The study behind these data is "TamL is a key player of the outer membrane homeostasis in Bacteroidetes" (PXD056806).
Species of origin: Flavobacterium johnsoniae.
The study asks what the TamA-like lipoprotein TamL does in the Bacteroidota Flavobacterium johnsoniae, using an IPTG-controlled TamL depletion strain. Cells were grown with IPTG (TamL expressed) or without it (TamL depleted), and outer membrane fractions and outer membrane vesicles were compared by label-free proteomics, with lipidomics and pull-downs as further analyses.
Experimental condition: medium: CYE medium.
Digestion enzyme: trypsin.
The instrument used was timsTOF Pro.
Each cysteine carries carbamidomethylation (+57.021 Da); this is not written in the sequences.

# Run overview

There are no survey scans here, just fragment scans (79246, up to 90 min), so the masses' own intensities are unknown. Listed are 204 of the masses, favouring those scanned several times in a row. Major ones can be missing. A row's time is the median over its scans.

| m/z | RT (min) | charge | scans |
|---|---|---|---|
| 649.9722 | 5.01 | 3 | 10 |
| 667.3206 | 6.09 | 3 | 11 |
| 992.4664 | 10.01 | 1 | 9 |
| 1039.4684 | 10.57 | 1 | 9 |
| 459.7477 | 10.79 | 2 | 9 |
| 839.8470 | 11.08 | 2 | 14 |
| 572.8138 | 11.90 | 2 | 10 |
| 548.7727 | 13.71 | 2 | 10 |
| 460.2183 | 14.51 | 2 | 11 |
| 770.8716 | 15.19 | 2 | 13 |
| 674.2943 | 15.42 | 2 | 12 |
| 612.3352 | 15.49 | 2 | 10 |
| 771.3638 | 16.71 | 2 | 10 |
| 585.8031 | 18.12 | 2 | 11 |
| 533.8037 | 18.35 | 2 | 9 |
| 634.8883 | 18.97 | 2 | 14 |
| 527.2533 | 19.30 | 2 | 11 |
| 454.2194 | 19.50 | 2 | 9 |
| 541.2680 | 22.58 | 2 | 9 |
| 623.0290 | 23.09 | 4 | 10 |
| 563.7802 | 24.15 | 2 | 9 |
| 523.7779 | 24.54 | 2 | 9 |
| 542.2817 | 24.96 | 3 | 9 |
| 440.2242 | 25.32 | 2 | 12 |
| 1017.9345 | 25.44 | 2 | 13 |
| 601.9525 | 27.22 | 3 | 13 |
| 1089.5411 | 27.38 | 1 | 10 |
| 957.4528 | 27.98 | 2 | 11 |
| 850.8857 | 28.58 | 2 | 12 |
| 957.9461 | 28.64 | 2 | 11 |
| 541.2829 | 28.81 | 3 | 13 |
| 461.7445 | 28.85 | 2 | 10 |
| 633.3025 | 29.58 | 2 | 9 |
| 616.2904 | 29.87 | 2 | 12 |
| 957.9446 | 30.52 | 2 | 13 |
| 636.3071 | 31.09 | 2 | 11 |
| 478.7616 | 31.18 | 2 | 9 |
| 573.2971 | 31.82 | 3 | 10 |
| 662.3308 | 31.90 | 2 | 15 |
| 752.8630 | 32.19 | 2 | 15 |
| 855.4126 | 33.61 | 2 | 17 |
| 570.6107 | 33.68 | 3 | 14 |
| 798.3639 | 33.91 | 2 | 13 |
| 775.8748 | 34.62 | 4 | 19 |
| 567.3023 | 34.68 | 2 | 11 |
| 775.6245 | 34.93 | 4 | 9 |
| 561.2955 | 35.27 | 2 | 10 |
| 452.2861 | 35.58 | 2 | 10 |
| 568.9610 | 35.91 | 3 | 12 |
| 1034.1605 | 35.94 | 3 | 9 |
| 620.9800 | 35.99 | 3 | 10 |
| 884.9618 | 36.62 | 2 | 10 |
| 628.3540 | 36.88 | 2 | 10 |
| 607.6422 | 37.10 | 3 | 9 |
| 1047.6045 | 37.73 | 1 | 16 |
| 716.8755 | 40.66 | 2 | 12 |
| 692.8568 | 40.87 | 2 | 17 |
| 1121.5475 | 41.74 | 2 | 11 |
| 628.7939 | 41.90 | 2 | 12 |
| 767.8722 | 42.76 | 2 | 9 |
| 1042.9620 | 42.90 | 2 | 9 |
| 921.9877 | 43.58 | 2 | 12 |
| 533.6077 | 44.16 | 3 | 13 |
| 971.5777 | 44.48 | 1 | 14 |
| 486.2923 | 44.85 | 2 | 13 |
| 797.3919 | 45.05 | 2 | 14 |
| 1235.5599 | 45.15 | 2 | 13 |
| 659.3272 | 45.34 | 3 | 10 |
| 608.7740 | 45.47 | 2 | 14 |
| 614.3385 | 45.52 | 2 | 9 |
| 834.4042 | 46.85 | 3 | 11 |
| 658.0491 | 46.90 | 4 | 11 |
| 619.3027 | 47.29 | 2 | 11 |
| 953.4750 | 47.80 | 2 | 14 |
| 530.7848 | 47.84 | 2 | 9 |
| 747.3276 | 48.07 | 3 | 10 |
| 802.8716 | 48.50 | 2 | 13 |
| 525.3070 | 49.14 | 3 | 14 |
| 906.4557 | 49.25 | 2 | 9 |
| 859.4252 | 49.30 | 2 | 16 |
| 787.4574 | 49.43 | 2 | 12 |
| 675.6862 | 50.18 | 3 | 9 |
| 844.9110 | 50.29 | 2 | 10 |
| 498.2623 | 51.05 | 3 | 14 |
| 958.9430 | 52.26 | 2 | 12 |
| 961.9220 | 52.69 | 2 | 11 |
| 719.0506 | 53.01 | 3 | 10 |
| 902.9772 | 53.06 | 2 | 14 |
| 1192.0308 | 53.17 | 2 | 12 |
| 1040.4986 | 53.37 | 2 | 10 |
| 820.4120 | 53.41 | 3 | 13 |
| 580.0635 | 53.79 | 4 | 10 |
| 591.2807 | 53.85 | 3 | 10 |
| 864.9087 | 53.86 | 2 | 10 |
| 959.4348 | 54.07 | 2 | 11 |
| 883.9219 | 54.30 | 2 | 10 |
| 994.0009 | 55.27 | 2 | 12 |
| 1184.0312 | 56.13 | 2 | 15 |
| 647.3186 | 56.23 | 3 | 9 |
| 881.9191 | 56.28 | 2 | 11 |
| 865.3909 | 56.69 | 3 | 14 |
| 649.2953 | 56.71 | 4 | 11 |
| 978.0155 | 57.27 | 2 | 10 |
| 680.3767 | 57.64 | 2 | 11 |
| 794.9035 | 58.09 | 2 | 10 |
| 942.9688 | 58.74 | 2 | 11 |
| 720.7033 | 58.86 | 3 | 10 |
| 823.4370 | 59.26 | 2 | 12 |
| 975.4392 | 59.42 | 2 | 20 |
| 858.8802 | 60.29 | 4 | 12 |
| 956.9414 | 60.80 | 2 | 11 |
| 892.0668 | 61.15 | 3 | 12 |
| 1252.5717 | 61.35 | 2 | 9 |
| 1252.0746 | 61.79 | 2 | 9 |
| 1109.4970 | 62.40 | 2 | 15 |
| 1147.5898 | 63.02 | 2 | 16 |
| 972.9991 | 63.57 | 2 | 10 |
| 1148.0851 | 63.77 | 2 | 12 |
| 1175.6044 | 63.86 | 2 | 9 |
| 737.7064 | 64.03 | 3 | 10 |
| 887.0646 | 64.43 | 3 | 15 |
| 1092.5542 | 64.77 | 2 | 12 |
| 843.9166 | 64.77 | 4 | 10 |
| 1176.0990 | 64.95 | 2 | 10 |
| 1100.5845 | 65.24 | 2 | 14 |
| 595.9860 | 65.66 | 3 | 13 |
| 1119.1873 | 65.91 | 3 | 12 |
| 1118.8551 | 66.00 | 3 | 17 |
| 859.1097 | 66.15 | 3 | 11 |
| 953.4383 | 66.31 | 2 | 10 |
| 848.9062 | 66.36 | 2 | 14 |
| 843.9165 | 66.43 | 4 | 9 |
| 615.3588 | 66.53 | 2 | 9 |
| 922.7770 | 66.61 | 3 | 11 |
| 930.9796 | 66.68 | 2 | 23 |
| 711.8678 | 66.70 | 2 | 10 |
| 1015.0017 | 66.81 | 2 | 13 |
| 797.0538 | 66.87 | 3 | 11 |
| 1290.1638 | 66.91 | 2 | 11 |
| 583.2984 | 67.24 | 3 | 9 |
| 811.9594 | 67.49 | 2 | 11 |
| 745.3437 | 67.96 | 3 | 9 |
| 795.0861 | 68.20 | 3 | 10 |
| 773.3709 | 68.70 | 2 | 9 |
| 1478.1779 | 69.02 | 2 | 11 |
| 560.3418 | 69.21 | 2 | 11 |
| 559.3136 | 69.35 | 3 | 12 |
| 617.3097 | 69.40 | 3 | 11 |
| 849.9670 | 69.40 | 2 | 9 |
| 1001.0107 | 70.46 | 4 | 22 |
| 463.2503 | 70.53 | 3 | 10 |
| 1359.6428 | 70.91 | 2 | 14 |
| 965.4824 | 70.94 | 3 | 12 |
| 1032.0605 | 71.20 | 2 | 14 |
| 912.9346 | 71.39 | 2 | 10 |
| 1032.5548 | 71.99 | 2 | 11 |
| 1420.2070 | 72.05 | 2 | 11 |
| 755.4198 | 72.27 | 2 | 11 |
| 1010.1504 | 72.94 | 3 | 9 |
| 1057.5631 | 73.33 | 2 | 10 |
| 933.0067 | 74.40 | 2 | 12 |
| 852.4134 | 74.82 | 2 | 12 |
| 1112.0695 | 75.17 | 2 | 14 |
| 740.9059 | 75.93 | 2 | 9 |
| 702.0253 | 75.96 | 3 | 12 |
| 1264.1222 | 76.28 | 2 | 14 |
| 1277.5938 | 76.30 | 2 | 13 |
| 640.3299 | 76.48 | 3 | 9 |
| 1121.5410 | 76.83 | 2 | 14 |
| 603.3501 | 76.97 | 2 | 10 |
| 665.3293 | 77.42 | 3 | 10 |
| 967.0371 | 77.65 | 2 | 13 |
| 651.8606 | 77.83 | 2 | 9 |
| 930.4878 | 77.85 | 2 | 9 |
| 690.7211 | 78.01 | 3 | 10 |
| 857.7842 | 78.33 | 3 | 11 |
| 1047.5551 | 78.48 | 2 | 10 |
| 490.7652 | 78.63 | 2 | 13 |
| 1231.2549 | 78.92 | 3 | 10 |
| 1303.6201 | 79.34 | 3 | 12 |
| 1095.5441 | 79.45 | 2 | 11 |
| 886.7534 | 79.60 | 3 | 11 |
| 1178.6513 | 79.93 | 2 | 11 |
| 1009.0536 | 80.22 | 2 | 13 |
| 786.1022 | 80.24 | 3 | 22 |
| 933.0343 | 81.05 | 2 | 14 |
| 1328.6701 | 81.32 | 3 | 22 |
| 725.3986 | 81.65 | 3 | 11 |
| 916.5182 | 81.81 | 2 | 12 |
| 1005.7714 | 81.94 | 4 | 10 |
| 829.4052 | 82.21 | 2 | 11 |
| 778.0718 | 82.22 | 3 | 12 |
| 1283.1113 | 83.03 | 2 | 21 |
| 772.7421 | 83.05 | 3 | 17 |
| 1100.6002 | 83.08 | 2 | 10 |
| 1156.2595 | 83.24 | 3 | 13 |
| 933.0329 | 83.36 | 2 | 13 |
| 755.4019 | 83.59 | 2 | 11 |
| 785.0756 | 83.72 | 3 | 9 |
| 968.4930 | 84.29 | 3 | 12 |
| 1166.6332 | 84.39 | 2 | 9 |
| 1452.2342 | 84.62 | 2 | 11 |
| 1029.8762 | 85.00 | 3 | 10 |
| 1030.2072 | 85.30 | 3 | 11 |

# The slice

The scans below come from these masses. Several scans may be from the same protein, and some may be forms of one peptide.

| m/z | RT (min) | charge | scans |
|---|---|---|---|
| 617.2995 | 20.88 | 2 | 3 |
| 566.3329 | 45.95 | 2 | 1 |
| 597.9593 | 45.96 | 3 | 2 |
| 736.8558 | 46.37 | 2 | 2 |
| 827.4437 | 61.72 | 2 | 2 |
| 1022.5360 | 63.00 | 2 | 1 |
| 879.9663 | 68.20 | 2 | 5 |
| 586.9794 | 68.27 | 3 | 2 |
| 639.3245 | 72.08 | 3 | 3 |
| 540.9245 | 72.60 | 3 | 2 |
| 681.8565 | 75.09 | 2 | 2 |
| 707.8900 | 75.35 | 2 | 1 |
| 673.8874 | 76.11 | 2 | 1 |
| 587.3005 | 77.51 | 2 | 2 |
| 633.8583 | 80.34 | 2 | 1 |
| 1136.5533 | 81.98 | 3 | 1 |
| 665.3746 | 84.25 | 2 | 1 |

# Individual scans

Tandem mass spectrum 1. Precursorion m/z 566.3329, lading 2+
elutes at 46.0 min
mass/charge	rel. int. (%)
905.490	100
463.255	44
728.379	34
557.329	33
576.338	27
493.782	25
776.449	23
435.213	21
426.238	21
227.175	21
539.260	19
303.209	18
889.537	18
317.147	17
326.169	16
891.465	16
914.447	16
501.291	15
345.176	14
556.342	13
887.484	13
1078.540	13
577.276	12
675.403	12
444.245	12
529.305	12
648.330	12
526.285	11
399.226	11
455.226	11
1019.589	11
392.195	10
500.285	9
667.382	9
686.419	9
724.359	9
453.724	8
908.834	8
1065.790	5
Top candidate: LLETVITQSK
Reliability: secure
From: histidine kinase (SAMN05444388_102512, A0A1M6WU72)
Assignments: y4 at 463.255; y5 +I at 576.338; y6 +V at 675.403; y7 +T at 776.449; y8 +E at 905.490; b2 +LL at 227.175; b5 +ETV at 556.342; y3-NH3 at 345.176; y8-H2O at 887.484; y8-H2O²⁺ at 444.245; p-H2O²⁺ at 557.329; TQS internal at 317.147

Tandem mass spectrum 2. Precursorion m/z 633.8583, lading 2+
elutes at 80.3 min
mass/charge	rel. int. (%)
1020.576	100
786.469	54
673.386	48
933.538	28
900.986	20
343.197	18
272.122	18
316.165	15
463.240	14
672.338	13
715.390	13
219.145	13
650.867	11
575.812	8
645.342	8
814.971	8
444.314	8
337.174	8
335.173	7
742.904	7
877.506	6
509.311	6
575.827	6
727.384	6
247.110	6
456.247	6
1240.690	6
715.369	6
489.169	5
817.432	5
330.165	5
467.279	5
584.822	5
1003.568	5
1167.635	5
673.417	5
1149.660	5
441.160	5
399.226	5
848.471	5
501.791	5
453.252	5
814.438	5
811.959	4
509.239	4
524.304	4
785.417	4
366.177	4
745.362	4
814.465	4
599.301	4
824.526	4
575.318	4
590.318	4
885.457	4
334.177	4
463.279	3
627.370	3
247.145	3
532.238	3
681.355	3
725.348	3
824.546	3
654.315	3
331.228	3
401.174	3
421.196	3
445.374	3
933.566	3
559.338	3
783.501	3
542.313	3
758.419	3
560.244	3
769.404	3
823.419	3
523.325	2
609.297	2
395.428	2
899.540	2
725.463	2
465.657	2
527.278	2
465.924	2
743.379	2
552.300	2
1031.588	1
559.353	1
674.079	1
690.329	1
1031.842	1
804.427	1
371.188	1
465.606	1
Top candidate: VFSFLNDLLAK
Reliability: secure
From: Peptidase family M3 Oligopeptidase A (Fjoh_0429, A5FMU9)
Assignments: y3 +LAK at 331.228; y4 +L at 444.314; y5 +D at 559.338; y6 +N at 673.386; y7 +L at 786.469; y8 +F at 933.538; y8²⁺ at 467.279; y9 +S at 1020.576; y10 +F at 1167.635; b2 +VF at 247.145; b3 +S at 334.177; y5-NH3 at 542.313; y9-H2O²⁺ at 501.791; y10-H2O²⁺ at 575.318; y10-NH3²⁺ at 575.812; b3-H2O at 316.165; b4-H2O at 463.240; LNDL internal at 456.247

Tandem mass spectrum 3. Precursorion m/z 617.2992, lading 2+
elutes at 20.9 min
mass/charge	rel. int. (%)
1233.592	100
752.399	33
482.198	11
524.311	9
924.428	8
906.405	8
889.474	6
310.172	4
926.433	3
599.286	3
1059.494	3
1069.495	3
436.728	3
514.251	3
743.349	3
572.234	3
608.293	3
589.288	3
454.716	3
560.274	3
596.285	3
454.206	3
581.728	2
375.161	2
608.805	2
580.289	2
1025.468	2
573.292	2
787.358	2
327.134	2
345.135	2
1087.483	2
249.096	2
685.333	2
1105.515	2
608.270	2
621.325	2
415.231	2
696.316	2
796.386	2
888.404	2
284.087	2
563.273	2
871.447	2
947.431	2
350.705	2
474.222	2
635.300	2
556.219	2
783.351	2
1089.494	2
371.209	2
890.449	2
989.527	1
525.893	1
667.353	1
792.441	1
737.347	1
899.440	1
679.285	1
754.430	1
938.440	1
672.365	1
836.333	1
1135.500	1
Top candidate: GGTEHPMTLYK
Reliability: secure
From: Peptidase family M3 Oligopeptidase A (Fjoh_0429, A5FMU9)
Assignments: y2 +YK at 310.172; y4 +TL at 524.311; y6 +PM at 752.399; y7 +H at 889.474; y9²⁺ +TE at 560.274; b4 at 345.135; b5 +H at 482.198; b9 at 924.428; b10 +Y at 1087.483; y7-H2O at 871.447; y7-NH3²⁺ at 436.728; b4-H2O at 327.134; b9-H2O at 906.405; b10-H2O at 1069.495; a5 at 454.206; a10 at 1059.494; p-H2O²⁺ at 608.293; p at 1233.592

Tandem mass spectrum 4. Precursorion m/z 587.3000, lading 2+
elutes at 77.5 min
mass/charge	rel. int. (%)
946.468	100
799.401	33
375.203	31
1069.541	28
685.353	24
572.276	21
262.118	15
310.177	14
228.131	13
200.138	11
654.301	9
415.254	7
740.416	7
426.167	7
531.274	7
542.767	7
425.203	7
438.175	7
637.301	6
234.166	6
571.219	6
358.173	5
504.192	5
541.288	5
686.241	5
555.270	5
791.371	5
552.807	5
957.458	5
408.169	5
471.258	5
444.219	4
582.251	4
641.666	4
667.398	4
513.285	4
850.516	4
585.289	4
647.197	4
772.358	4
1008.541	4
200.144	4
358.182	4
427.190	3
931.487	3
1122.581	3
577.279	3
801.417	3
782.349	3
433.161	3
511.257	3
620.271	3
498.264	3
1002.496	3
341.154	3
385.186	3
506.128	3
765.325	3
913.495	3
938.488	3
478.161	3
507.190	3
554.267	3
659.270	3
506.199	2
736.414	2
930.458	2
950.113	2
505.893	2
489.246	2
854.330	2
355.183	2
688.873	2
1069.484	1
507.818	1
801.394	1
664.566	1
Top candidate: NIFNIFDYK
Reliability: secure
From: Polyphosphate kinase (ppk, A0A1M5IBI1)
Assignments: y2 +YK at 310.177; y3 +D at 425.203; y4 +F at 572.276; y5 +I at 685.353; y6 +N at 799.401; y7 +F at 946.468; b3 +NIF at 375.203; b4 +N at 489.246; y4-H2O at 554.267; b3-NH3 at 358.173; a2 at 200.138; FN internal at 262.118; FDY internal at 426.167

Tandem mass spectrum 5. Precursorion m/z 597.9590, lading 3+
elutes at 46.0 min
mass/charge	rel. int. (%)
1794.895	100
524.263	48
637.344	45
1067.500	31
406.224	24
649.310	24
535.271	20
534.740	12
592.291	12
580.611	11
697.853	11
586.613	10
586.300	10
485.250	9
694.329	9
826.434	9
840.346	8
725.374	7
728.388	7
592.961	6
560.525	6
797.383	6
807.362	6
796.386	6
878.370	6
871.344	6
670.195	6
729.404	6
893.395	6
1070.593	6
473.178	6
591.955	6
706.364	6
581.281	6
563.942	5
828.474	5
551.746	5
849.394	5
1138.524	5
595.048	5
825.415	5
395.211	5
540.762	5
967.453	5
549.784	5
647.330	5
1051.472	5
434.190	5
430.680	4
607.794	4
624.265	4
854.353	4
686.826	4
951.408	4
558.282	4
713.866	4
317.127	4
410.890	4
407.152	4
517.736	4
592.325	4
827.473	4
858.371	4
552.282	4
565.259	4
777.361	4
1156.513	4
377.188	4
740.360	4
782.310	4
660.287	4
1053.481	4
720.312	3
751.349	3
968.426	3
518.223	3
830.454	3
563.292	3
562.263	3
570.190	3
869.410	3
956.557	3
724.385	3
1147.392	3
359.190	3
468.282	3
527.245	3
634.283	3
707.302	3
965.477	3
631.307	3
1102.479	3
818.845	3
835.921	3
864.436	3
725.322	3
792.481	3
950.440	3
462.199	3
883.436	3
Top candidate: RYGFISTGNFNESTAK
Reliability: secure
From: Polyphosphate kinase (ppk, A0A1M5IBI1)
Assignments: y4 at 406.224; y5 +E at 535.271; y6 +N at 649.310; y7 +F at 796.386; y9 +GN at 967.453; b3 +RYG at 377.188; b4 +F at 524.263; b5 +I at 637.344; b6 +S at 724.385; b7 +T at 825.415; y6-H2O at 631.307; y8-NH3 at 893.395; y9-NH3 at 950.440; y10-NH3 at 1051.472; b3-H2O at 359.190; b6-H2O at 706.364; b8-H2O at 864.436; p-H2O³⁺ at 591.955; p-NH3³⁺ at 592.291; y7 isotope at 797.383

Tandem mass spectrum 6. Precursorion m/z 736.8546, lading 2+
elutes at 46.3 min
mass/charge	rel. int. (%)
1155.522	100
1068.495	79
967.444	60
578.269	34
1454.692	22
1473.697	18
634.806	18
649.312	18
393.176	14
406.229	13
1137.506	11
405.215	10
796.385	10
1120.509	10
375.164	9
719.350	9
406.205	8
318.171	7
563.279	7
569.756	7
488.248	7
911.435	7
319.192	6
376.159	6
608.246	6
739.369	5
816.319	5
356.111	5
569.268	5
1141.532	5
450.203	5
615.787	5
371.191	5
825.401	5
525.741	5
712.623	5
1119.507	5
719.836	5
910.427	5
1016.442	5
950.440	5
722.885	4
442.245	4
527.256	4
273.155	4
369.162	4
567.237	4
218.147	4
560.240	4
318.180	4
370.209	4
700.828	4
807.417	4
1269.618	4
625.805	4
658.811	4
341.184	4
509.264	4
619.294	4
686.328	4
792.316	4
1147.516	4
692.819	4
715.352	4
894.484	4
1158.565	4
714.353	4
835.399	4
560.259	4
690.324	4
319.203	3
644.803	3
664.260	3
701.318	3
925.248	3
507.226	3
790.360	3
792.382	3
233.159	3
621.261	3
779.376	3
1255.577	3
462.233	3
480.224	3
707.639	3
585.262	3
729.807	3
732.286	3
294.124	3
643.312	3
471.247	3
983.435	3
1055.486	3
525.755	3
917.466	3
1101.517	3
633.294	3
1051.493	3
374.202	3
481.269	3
Against scan 5, the neutral mass is about 319.16 Da lighter. Recurring here: that scan's y4, y6, y7 and y9. Moved by the same mass: that scan's b5 to 318.180 (b3 here), b6 to 405.215 (b4 here).
Top candidate: GFISTGNFNESTAK
Reliability: secure
From: Polyphosphate kinase (ppk, A0A1M5IBI1)
Assignments: y2 +AK at 218.147; y3 +T at 319.203; y4 +S at 406.229; y6 +NE at 649.312; y7 +F at 796.385; y8 +N at 910.427; y9 +G at 967.444; y10 +T at 1068.495; y11 +S at 1155.522; y11²⁺ at 578.269; y12²⁺ +I at 634.806; b3 +GFI at 318.180; b4 +S at 405.215; b6 +TG at 563.279; b12 at 1255.577; y9-NH3 at 950.440; y10-H2O²⁺ at 525.741; y11-H2O²⁺ at 569.268; y11-NH3²⁺ at 569.756; y12-H2O²⁺ at 625.805; b5-H2O at 488.248; b11-NH3 at 1137.506; NFN internal at 376.159

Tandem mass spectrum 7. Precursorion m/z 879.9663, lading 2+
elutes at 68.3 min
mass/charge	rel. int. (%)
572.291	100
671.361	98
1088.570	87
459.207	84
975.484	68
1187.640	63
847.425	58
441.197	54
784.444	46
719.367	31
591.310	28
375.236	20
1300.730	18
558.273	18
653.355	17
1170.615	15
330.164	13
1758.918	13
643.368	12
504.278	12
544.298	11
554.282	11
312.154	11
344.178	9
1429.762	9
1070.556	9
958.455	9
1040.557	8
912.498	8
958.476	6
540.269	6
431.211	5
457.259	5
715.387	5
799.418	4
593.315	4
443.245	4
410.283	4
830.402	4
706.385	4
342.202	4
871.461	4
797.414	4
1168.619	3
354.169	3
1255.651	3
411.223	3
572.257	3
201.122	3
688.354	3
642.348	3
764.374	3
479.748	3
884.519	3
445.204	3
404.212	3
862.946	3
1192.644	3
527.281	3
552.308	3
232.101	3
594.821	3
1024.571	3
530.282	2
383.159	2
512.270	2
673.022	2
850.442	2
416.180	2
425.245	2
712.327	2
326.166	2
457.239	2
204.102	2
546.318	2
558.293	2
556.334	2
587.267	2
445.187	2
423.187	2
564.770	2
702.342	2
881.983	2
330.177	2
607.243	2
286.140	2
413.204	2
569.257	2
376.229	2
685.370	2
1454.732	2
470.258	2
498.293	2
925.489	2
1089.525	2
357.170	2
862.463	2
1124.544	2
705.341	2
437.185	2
Top candidate: DITEIVIQQQSESLR
Reliability: secure
From: Polyphosphate kinase (ppk, A0A1M5IBI1)
Assignments: y3 +SLR at 375.236; y4 +E at 504.278; y5 +S at 591.310; y6 +Q at 719.367; y7 +Q at 847.425; y8 +Q at 975.484; y9 +I at 1088.570; y10 +V at 1187.640; y11 +I at 1300.730; y12 +E at 1429.762; y12²⁺ at 715.387; b3 +DIT at 330.164; b4 +E at 459.207; b5 +I at 572.291; b6 +V at 671.361; b7 +I at 784.444; b8 +Q at 912.498; b9 +Q at 1040.557; b10 +Q at 1168.619; b11 +S at 1255.651; y6-NH3 at 702.342; y7-NH3 at 830.402; y8-NH3 at 958.455; y9-H2O at 1070.556; y10-NH3 at 1170.615; y11-NH3²⁺ at 642.348; y12-H2O²⁺ at 706.385; b3-H2O at 312.154; b4-H2O at 441.197; b5-H2O at 554.282; b6-H2O at 653.355; a2 at 201.122; a4 at 431.211; a5 at 544.298; a6 at 643.368; p at 1758.918; EIV internal at 342.202

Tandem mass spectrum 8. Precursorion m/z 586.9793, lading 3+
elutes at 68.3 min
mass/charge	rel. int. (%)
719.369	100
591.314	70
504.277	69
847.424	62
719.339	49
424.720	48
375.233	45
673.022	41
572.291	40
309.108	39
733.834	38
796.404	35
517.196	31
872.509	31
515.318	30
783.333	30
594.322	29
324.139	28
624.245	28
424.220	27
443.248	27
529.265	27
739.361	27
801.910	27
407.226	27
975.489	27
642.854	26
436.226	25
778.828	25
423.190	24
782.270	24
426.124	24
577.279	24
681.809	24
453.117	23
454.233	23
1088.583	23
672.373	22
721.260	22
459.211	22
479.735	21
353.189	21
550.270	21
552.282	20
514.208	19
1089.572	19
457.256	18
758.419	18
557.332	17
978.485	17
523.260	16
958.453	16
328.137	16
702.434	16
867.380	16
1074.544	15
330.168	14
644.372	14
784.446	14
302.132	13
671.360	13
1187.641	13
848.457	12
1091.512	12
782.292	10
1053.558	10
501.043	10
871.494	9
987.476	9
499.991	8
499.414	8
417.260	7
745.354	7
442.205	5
The same neutral mass as scan 7, in a different charge state and at about the same time. Recurring here: that scan's y3, y4, y5, y6, y7, y8, y9 and y10.
Top candidate: DITEIVIQQQSESLR
Reliability: secure
From: Polyphosphate kinase (ppk, A0A1M5IBI1)
Assignments: y3 +SLR at 375.233; y4 +E at 504.277; y5 +S at 591.314; y6 +Q at 719.369; y7 +Q at 847.424; y7²⁺ at 424.220; y8 +Q at 975.489; y9 +I at 1088.583; y10 +V at 1187.641; y10²⁺ at 594.322; b3 +DIT at 330.168; b4 +E at 459.211; b5 +I at 572.291; b6 +V at 671.360; b7 +I at 784.446; y8-NH3 at 958.453; y8-NH3²⁺ at 479.735; TEIV internal at 443.248

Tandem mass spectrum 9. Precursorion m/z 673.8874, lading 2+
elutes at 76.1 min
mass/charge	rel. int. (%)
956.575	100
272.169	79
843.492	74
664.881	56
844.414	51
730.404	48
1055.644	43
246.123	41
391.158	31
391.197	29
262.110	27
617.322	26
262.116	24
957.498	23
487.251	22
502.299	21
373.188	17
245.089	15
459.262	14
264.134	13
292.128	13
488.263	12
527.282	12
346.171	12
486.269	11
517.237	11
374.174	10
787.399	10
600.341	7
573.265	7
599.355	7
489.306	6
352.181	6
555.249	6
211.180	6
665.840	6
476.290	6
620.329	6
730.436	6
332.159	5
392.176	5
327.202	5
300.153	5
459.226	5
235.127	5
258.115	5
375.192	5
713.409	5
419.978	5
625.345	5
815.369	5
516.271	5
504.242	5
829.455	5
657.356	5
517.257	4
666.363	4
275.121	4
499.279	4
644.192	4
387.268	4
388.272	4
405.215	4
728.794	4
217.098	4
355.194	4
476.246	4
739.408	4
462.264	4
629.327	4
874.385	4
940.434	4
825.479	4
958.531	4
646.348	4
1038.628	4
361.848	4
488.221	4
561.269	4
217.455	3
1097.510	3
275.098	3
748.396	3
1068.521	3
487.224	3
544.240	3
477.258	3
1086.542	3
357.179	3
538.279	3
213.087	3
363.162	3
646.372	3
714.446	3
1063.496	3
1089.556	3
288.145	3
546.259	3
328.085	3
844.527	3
Top candidate: QYVILIDDVIR
Reliability: secure
From: Polyphosphate kinase (ppk, A0A1M5IBI1)
Assignments: y3 +VIR at 387.268; y4 +D at 502.299; y5 +D at 617.322; y6 +I at 730.404; y7 +L at 843.492; y8 +I at 956.575; y9 +V at 1055.644; b2 +QY at 292.128; b3 +V at 391.197; y7-H2O at 825.479; y9-NH3 at 1038.628; b2-NH3 at 275.098; b3-H2O at 373.188; b3-NH3 at 374.174; b4-H2O at 486.269; b4-NH3 at 487.251; b5-H2O at 599.355; b5-NH3 at 600.341; a2 at 264.134; p-H2O²⁺ at 664.881; YVIL internal at 489.306

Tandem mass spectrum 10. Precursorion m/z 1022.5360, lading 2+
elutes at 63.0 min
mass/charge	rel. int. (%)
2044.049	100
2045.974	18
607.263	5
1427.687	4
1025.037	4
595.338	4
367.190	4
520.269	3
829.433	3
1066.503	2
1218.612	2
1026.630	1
Top candidate: KDYLVHAPYQSFAYLTK
Reliability: uncertain
From: Polyphosphate kinase (ppk, A0A1M5IBI1), if the peptide is right
Assignments: y5 at 595.338; y7 +SF at 829.433; b4 at 520.269; p at 2044.049

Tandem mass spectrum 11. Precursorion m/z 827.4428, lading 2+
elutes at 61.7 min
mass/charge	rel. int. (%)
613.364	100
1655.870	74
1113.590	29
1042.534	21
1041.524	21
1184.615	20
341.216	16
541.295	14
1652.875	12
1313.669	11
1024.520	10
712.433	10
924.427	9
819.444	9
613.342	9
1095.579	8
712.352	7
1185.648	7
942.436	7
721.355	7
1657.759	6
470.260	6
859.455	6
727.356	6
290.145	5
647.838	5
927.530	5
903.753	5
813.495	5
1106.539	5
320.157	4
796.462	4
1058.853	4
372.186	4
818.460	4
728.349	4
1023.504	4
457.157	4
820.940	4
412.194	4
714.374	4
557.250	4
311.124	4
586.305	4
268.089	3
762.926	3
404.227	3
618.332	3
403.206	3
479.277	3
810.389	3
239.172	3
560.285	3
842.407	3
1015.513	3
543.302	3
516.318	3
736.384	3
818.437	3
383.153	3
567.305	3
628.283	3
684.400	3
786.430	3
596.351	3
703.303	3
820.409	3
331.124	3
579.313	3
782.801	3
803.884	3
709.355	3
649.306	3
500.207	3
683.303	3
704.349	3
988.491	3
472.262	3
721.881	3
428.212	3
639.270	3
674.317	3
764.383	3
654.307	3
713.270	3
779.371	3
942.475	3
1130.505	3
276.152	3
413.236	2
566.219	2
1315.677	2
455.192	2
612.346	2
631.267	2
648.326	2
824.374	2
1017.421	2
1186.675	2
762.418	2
Top candidate: VLQEAADNTVPLLDR
Reliability: secure
From: Polyphosphate kinase (ppk, A0A1M5IBI1)
Assignments: y2 +DR at 290.145; y4 +LL at 516.318; y5 +P at 613.364; y6 +V at 712.433; y7 +T at 813.495; y8 +N at 927.530; y9 +D at 1042.534; y10 +A at 1113.590; y11 +A at 1184.615; y12 +E at 1313.669; y13²⁺ +Q at 721.355; b3 +VLQ at 341.216; b4 +E at 470.260; b5 +A at 541.295; b6 +A at 612.346; b7 +D at 727.356; b9 +NT at 942.436; b10 +V at 1041.524; y5-NH3 at 596.351; y7-NH3 at 796.462; y10-H2O at 1095.579; y12-H2O²⁺ at 648.326; y13-H2O²⁺ at 712.352; b7-H2O at 709.355; b8-NH3 at 824.374; b9-H2O at 924.427; b10-H2O at 1023.504; p-H2O²⁺ at 818.437; DNT internal at 331.124

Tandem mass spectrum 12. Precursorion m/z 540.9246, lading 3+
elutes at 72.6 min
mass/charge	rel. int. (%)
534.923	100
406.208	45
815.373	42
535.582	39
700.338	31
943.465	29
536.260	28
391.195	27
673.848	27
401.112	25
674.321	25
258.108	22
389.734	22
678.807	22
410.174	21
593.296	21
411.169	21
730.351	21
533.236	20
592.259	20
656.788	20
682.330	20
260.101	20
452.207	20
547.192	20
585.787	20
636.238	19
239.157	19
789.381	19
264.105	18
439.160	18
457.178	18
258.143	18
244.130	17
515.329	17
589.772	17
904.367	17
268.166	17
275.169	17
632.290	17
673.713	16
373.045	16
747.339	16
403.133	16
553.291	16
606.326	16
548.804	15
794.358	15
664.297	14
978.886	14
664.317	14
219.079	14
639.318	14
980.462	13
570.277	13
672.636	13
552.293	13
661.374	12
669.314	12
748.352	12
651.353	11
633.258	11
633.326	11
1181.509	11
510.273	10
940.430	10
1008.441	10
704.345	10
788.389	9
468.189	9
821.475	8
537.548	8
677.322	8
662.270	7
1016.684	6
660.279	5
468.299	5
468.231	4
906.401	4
Top candidate: QECFLKDFFMQK
Reliability: secure
From: Polyphosphate kinase (ppk, A0A1M5IBI1)
Assignments: y2 +QK at 275.169; y3 +M at 406.208; y4 +F at 553.291; y5 +F at 700.338; y6 +D at 815.373; y7 +K at 943.465; y10²⁺ +CFL at 682.330; b2 +QE at 258.108; y2-NH3 at 258.143; y4-NH3 at 536.260; b3-NH3 at 401.112; b4-H2O at 547.192; b5-H2O at 660.279; b6-H2O at 788.389; b7-H2O²⁺ at 452.207; p-H2O³⁺ at 534.923; KDF internal at 391.195

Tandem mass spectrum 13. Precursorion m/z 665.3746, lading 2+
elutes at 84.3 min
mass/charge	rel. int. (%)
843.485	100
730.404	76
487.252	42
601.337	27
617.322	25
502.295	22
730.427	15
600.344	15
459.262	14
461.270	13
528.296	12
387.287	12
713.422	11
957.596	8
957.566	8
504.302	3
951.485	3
Relative to scan 9, this peptide measures about 17.03 Da lighter. Recurring here: that scan's y4, y5, y6 and y7.
Top candidate: (-17.03)-QYVILIDDVIR
Reliability: probable
From: Polyphosphate kinase (ppk, A0A1M5IBI1)
Assignments: y4 at 502.295; y5 +D at 617.322; y6 +I at 730.404; y7 +L at 843.485; b4 at 487.252; b6 +LI at 713.422; y10-NH3²⁺ at 601.337

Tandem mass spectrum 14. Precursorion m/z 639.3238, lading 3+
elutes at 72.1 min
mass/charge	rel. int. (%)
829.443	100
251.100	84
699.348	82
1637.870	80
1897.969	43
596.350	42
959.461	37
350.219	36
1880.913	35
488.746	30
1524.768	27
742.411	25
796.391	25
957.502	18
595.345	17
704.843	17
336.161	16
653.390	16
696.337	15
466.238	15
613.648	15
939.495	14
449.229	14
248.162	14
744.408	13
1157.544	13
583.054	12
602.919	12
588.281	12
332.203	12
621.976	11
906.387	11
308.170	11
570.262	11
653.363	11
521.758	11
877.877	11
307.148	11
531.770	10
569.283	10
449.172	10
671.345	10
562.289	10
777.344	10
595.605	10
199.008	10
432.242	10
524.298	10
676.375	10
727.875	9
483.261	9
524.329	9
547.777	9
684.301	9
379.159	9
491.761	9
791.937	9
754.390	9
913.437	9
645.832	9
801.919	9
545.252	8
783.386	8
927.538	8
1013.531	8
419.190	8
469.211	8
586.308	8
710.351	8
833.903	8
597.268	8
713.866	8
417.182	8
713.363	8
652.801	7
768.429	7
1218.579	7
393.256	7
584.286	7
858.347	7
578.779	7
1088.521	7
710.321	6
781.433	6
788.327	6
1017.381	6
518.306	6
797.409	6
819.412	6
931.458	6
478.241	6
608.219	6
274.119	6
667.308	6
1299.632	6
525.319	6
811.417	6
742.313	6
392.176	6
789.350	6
Top candidate: DYLVHAPYQSFAYLTK
Reliability: secure
From: Polyphosphate kinase (ppk, A0A1M5IBI1)
Assignments: y2 +TK at 248.162; y4 +YL at 524.298; y5 +A at 595.345; y6 +F at 742.411; y7 +S at 829.443; y8 +Q at 957.502; y12²⁺ at 713.363; y13 +V at 1524.768; y14 +L at 1637.870; b3 +DYL at 392.176; b6 +VHA at 699.348; b7 +P at 796.391; b8 +Y at 959.461; y8-H2O at 939.495; y12-NH3²⁺ at 704.843; y13-NH3²⁺ at 754.390; b10-NH3 at 1157.544; b10-H2O²⁺ at 578.779; b11-NH3²⁺ at 652.801; a2 at 251.100; a6 at 671.345; VHA internal at 308.170; LVH internal at 350.219; YQS internal at 379.159; SFAY internal at 469.211; y12²⁺ isotope at 713.866

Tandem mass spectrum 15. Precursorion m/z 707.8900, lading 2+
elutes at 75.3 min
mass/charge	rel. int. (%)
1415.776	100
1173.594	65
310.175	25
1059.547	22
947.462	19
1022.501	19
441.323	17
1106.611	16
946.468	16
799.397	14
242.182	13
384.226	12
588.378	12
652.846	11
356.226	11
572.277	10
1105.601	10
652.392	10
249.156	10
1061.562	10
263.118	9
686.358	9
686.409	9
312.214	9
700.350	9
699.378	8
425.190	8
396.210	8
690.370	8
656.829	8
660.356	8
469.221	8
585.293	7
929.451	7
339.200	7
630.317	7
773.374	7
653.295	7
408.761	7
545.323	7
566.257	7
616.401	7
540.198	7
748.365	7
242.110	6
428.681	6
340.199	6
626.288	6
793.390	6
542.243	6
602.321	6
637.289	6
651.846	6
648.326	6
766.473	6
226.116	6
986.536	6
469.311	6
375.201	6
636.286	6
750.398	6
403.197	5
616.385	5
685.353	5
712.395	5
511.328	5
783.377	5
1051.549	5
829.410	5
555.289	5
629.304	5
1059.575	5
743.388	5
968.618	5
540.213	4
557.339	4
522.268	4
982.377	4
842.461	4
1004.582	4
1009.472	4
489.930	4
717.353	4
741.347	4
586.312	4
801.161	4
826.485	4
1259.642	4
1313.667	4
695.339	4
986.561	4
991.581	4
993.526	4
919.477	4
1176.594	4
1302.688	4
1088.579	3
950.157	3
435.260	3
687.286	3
Relative to scan 4, this peptide measures about 241.18 Da heavier. Shared peaks include that scan's y2, y4, y5, y6 and y7. Moved by the same mass: scan 4's b3 to 616.385 (b5 here).
Top candidate: LKNIFNIFDYK
Reliability: secure
From: Polyphosphate kinase (ppk, A0A1M5IBI1)
Assignments: y2 +YK at 310.175; y4 +FD at 572.277; y5 +I at 685.353; y6 +N at 799.397; y7 +F at 946.468; y8 +I at 1059.547; y9 +N at 1173.594; b2 +LK at 242.182; b3 +N at 356.226; b4 +I at 469.311; b5 +F at 616.385; b9 at 1105.601; y7-NH3 at 929.451; b3-NH3 at 339.200; b7-NH3 at 826.485; b9-NH3 at 1088.579; p-NH3²⁺ at 699.378; NIF internal at 375.201; FNIF internal at 522.268

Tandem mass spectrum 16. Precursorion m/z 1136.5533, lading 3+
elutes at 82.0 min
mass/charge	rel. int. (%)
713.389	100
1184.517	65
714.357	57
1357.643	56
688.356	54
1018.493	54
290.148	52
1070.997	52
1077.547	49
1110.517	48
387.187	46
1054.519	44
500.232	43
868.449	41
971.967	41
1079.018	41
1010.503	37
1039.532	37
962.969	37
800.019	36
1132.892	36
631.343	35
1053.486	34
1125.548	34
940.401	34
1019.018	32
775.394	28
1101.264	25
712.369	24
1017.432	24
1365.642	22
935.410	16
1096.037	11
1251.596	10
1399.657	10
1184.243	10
Top candidate: AEIDAIVNNPDVPTFENTIVAMDYSGDILDR
Reliability: probable
From: Peptidase family M3 Oligopeptidase A (Fjoh_0429, A5FMU9)
Assignments: y2 +DR at 290.148; y5 +DIL at 631.343; y6 +G at 688.356; y7 +S at 775.394; y9 +DY at 1053.486; y10 +M at 1184.517; y19²⁺ at 1079.018; b5 at 500.232

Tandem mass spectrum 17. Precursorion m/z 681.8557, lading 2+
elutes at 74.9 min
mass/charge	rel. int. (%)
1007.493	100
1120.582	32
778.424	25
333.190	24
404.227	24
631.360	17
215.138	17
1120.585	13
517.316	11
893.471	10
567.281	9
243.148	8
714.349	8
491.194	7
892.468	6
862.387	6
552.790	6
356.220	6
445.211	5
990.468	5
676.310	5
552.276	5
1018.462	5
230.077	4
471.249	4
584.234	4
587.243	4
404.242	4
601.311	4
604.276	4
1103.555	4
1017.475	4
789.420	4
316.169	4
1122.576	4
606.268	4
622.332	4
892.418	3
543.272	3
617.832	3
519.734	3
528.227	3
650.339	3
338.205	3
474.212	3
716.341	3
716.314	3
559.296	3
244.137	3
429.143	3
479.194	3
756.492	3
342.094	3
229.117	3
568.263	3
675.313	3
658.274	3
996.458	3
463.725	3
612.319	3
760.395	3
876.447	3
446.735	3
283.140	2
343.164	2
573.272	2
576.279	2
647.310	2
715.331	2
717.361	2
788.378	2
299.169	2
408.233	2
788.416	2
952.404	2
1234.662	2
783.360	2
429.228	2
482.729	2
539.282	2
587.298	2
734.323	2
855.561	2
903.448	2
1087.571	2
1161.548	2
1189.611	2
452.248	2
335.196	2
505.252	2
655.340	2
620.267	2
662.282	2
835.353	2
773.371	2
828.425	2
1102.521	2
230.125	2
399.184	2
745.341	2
Top candidate: ELIDNFNIAWK
Reliability: secure
From: Polyphosphate kinase (ppk, A0A1M5IBI1)
Assignments: y2 +WK at 333.190; y3 +A at 404.227; y4 +I at 517.316; y5 +N at 631.360; y6 +F at 778.424; y7 +N at 892.468; y7²⁺ at 446.735; y8 +D at 1007.493; y9 +I at 1120.582; b3 +ELI at 356.220; b4 +D at 471.249; y2-NH3 at 316.169; y8-NH3 at 990.468; y9-NH3 at 1103.555; y9-NH3²⁺ at 552.276; b3-H2O at 338.205; b5-H2O at 567.281; b5-NH3 at 568.263; b6-H2O at 714.349; b6-NH3 at 715.331; a2 at 215.138; ID internal at 229.117; DN internal at 230.077; NIA internal at 299.169; IDN internal at 343.164

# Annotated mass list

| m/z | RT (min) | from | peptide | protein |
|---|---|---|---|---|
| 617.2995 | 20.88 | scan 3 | GGTEHPMTLYK | Peptidase family M3 Oligopeptidase A (A5FMU9) |
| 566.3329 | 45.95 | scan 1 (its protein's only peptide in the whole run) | LLETVITQSK | histidine kinase (A0A1M6WU72) (rests on one peptide) |
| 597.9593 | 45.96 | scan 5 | RYGFISTGNFNESTAK | ppk |
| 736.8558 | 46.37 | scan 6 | GFISTGNFNESTAK | ppk |
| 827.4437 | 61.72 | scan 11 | VLQEAADNTVPLLDR | ppk |
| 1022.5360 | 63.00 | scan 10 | KDYLVHAPYQSFAYLTK (uncertain) | ppk, if the peptide is right |
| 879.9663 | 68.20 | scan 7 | DITEIVIQQQSESLR | ppk |
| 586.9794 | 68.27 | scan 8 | DITEIVIQQQSESLR | ppk |
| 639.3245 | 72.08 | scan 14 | DYLVHAPYQSFAYLTK | ppk |
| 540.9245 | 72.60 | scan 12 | QECFLKDFFMQK | ppk |
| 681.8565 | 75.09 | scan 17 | ELIDNFNIAWK | ppk |
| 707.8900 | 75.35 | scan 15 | LKNIFNIFDYK | ppk |
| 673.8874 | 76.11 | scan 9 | QYVILIDDVIR | ppk |
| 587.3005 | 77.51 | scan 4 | NIFNIFDYK | ppk |
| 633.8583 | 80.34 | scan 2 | VFSFLNDLLAK | Peptidase family M3 Oligopeptidase A (A5FMU9) |
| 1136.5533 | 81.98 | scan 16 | AEIDAIVNNPDVPTFENTIVAMDYSGDILDR | Peptidase family M3 Oligopeptidase A (A5FMU9) |
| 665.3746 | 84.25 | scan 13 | (-17.03)-QYVILIDDVIR | ppk |

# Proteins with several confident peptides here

- Scans 2, 3 and 16: 3 peptides of Peptidase family M3 Oligopeptidase A (Fjoh_0429, A5FMU9). These scans cover residues 38-68, 293-303 and 646-656 of its 675 residues.
- Scans 4, 5, 6, 7, 8, 9, 11, 12, 13, 14, 15 and 17: 10 peptides of Polyphosphate kinase (ppk, A0A1M5IBI1). These scans cover residues 20-34, 81-95, 121-132, 193-203, 206-216, 336-351, 447-462 and 632-642 of its 692 residues. Scan 10 may belong here too.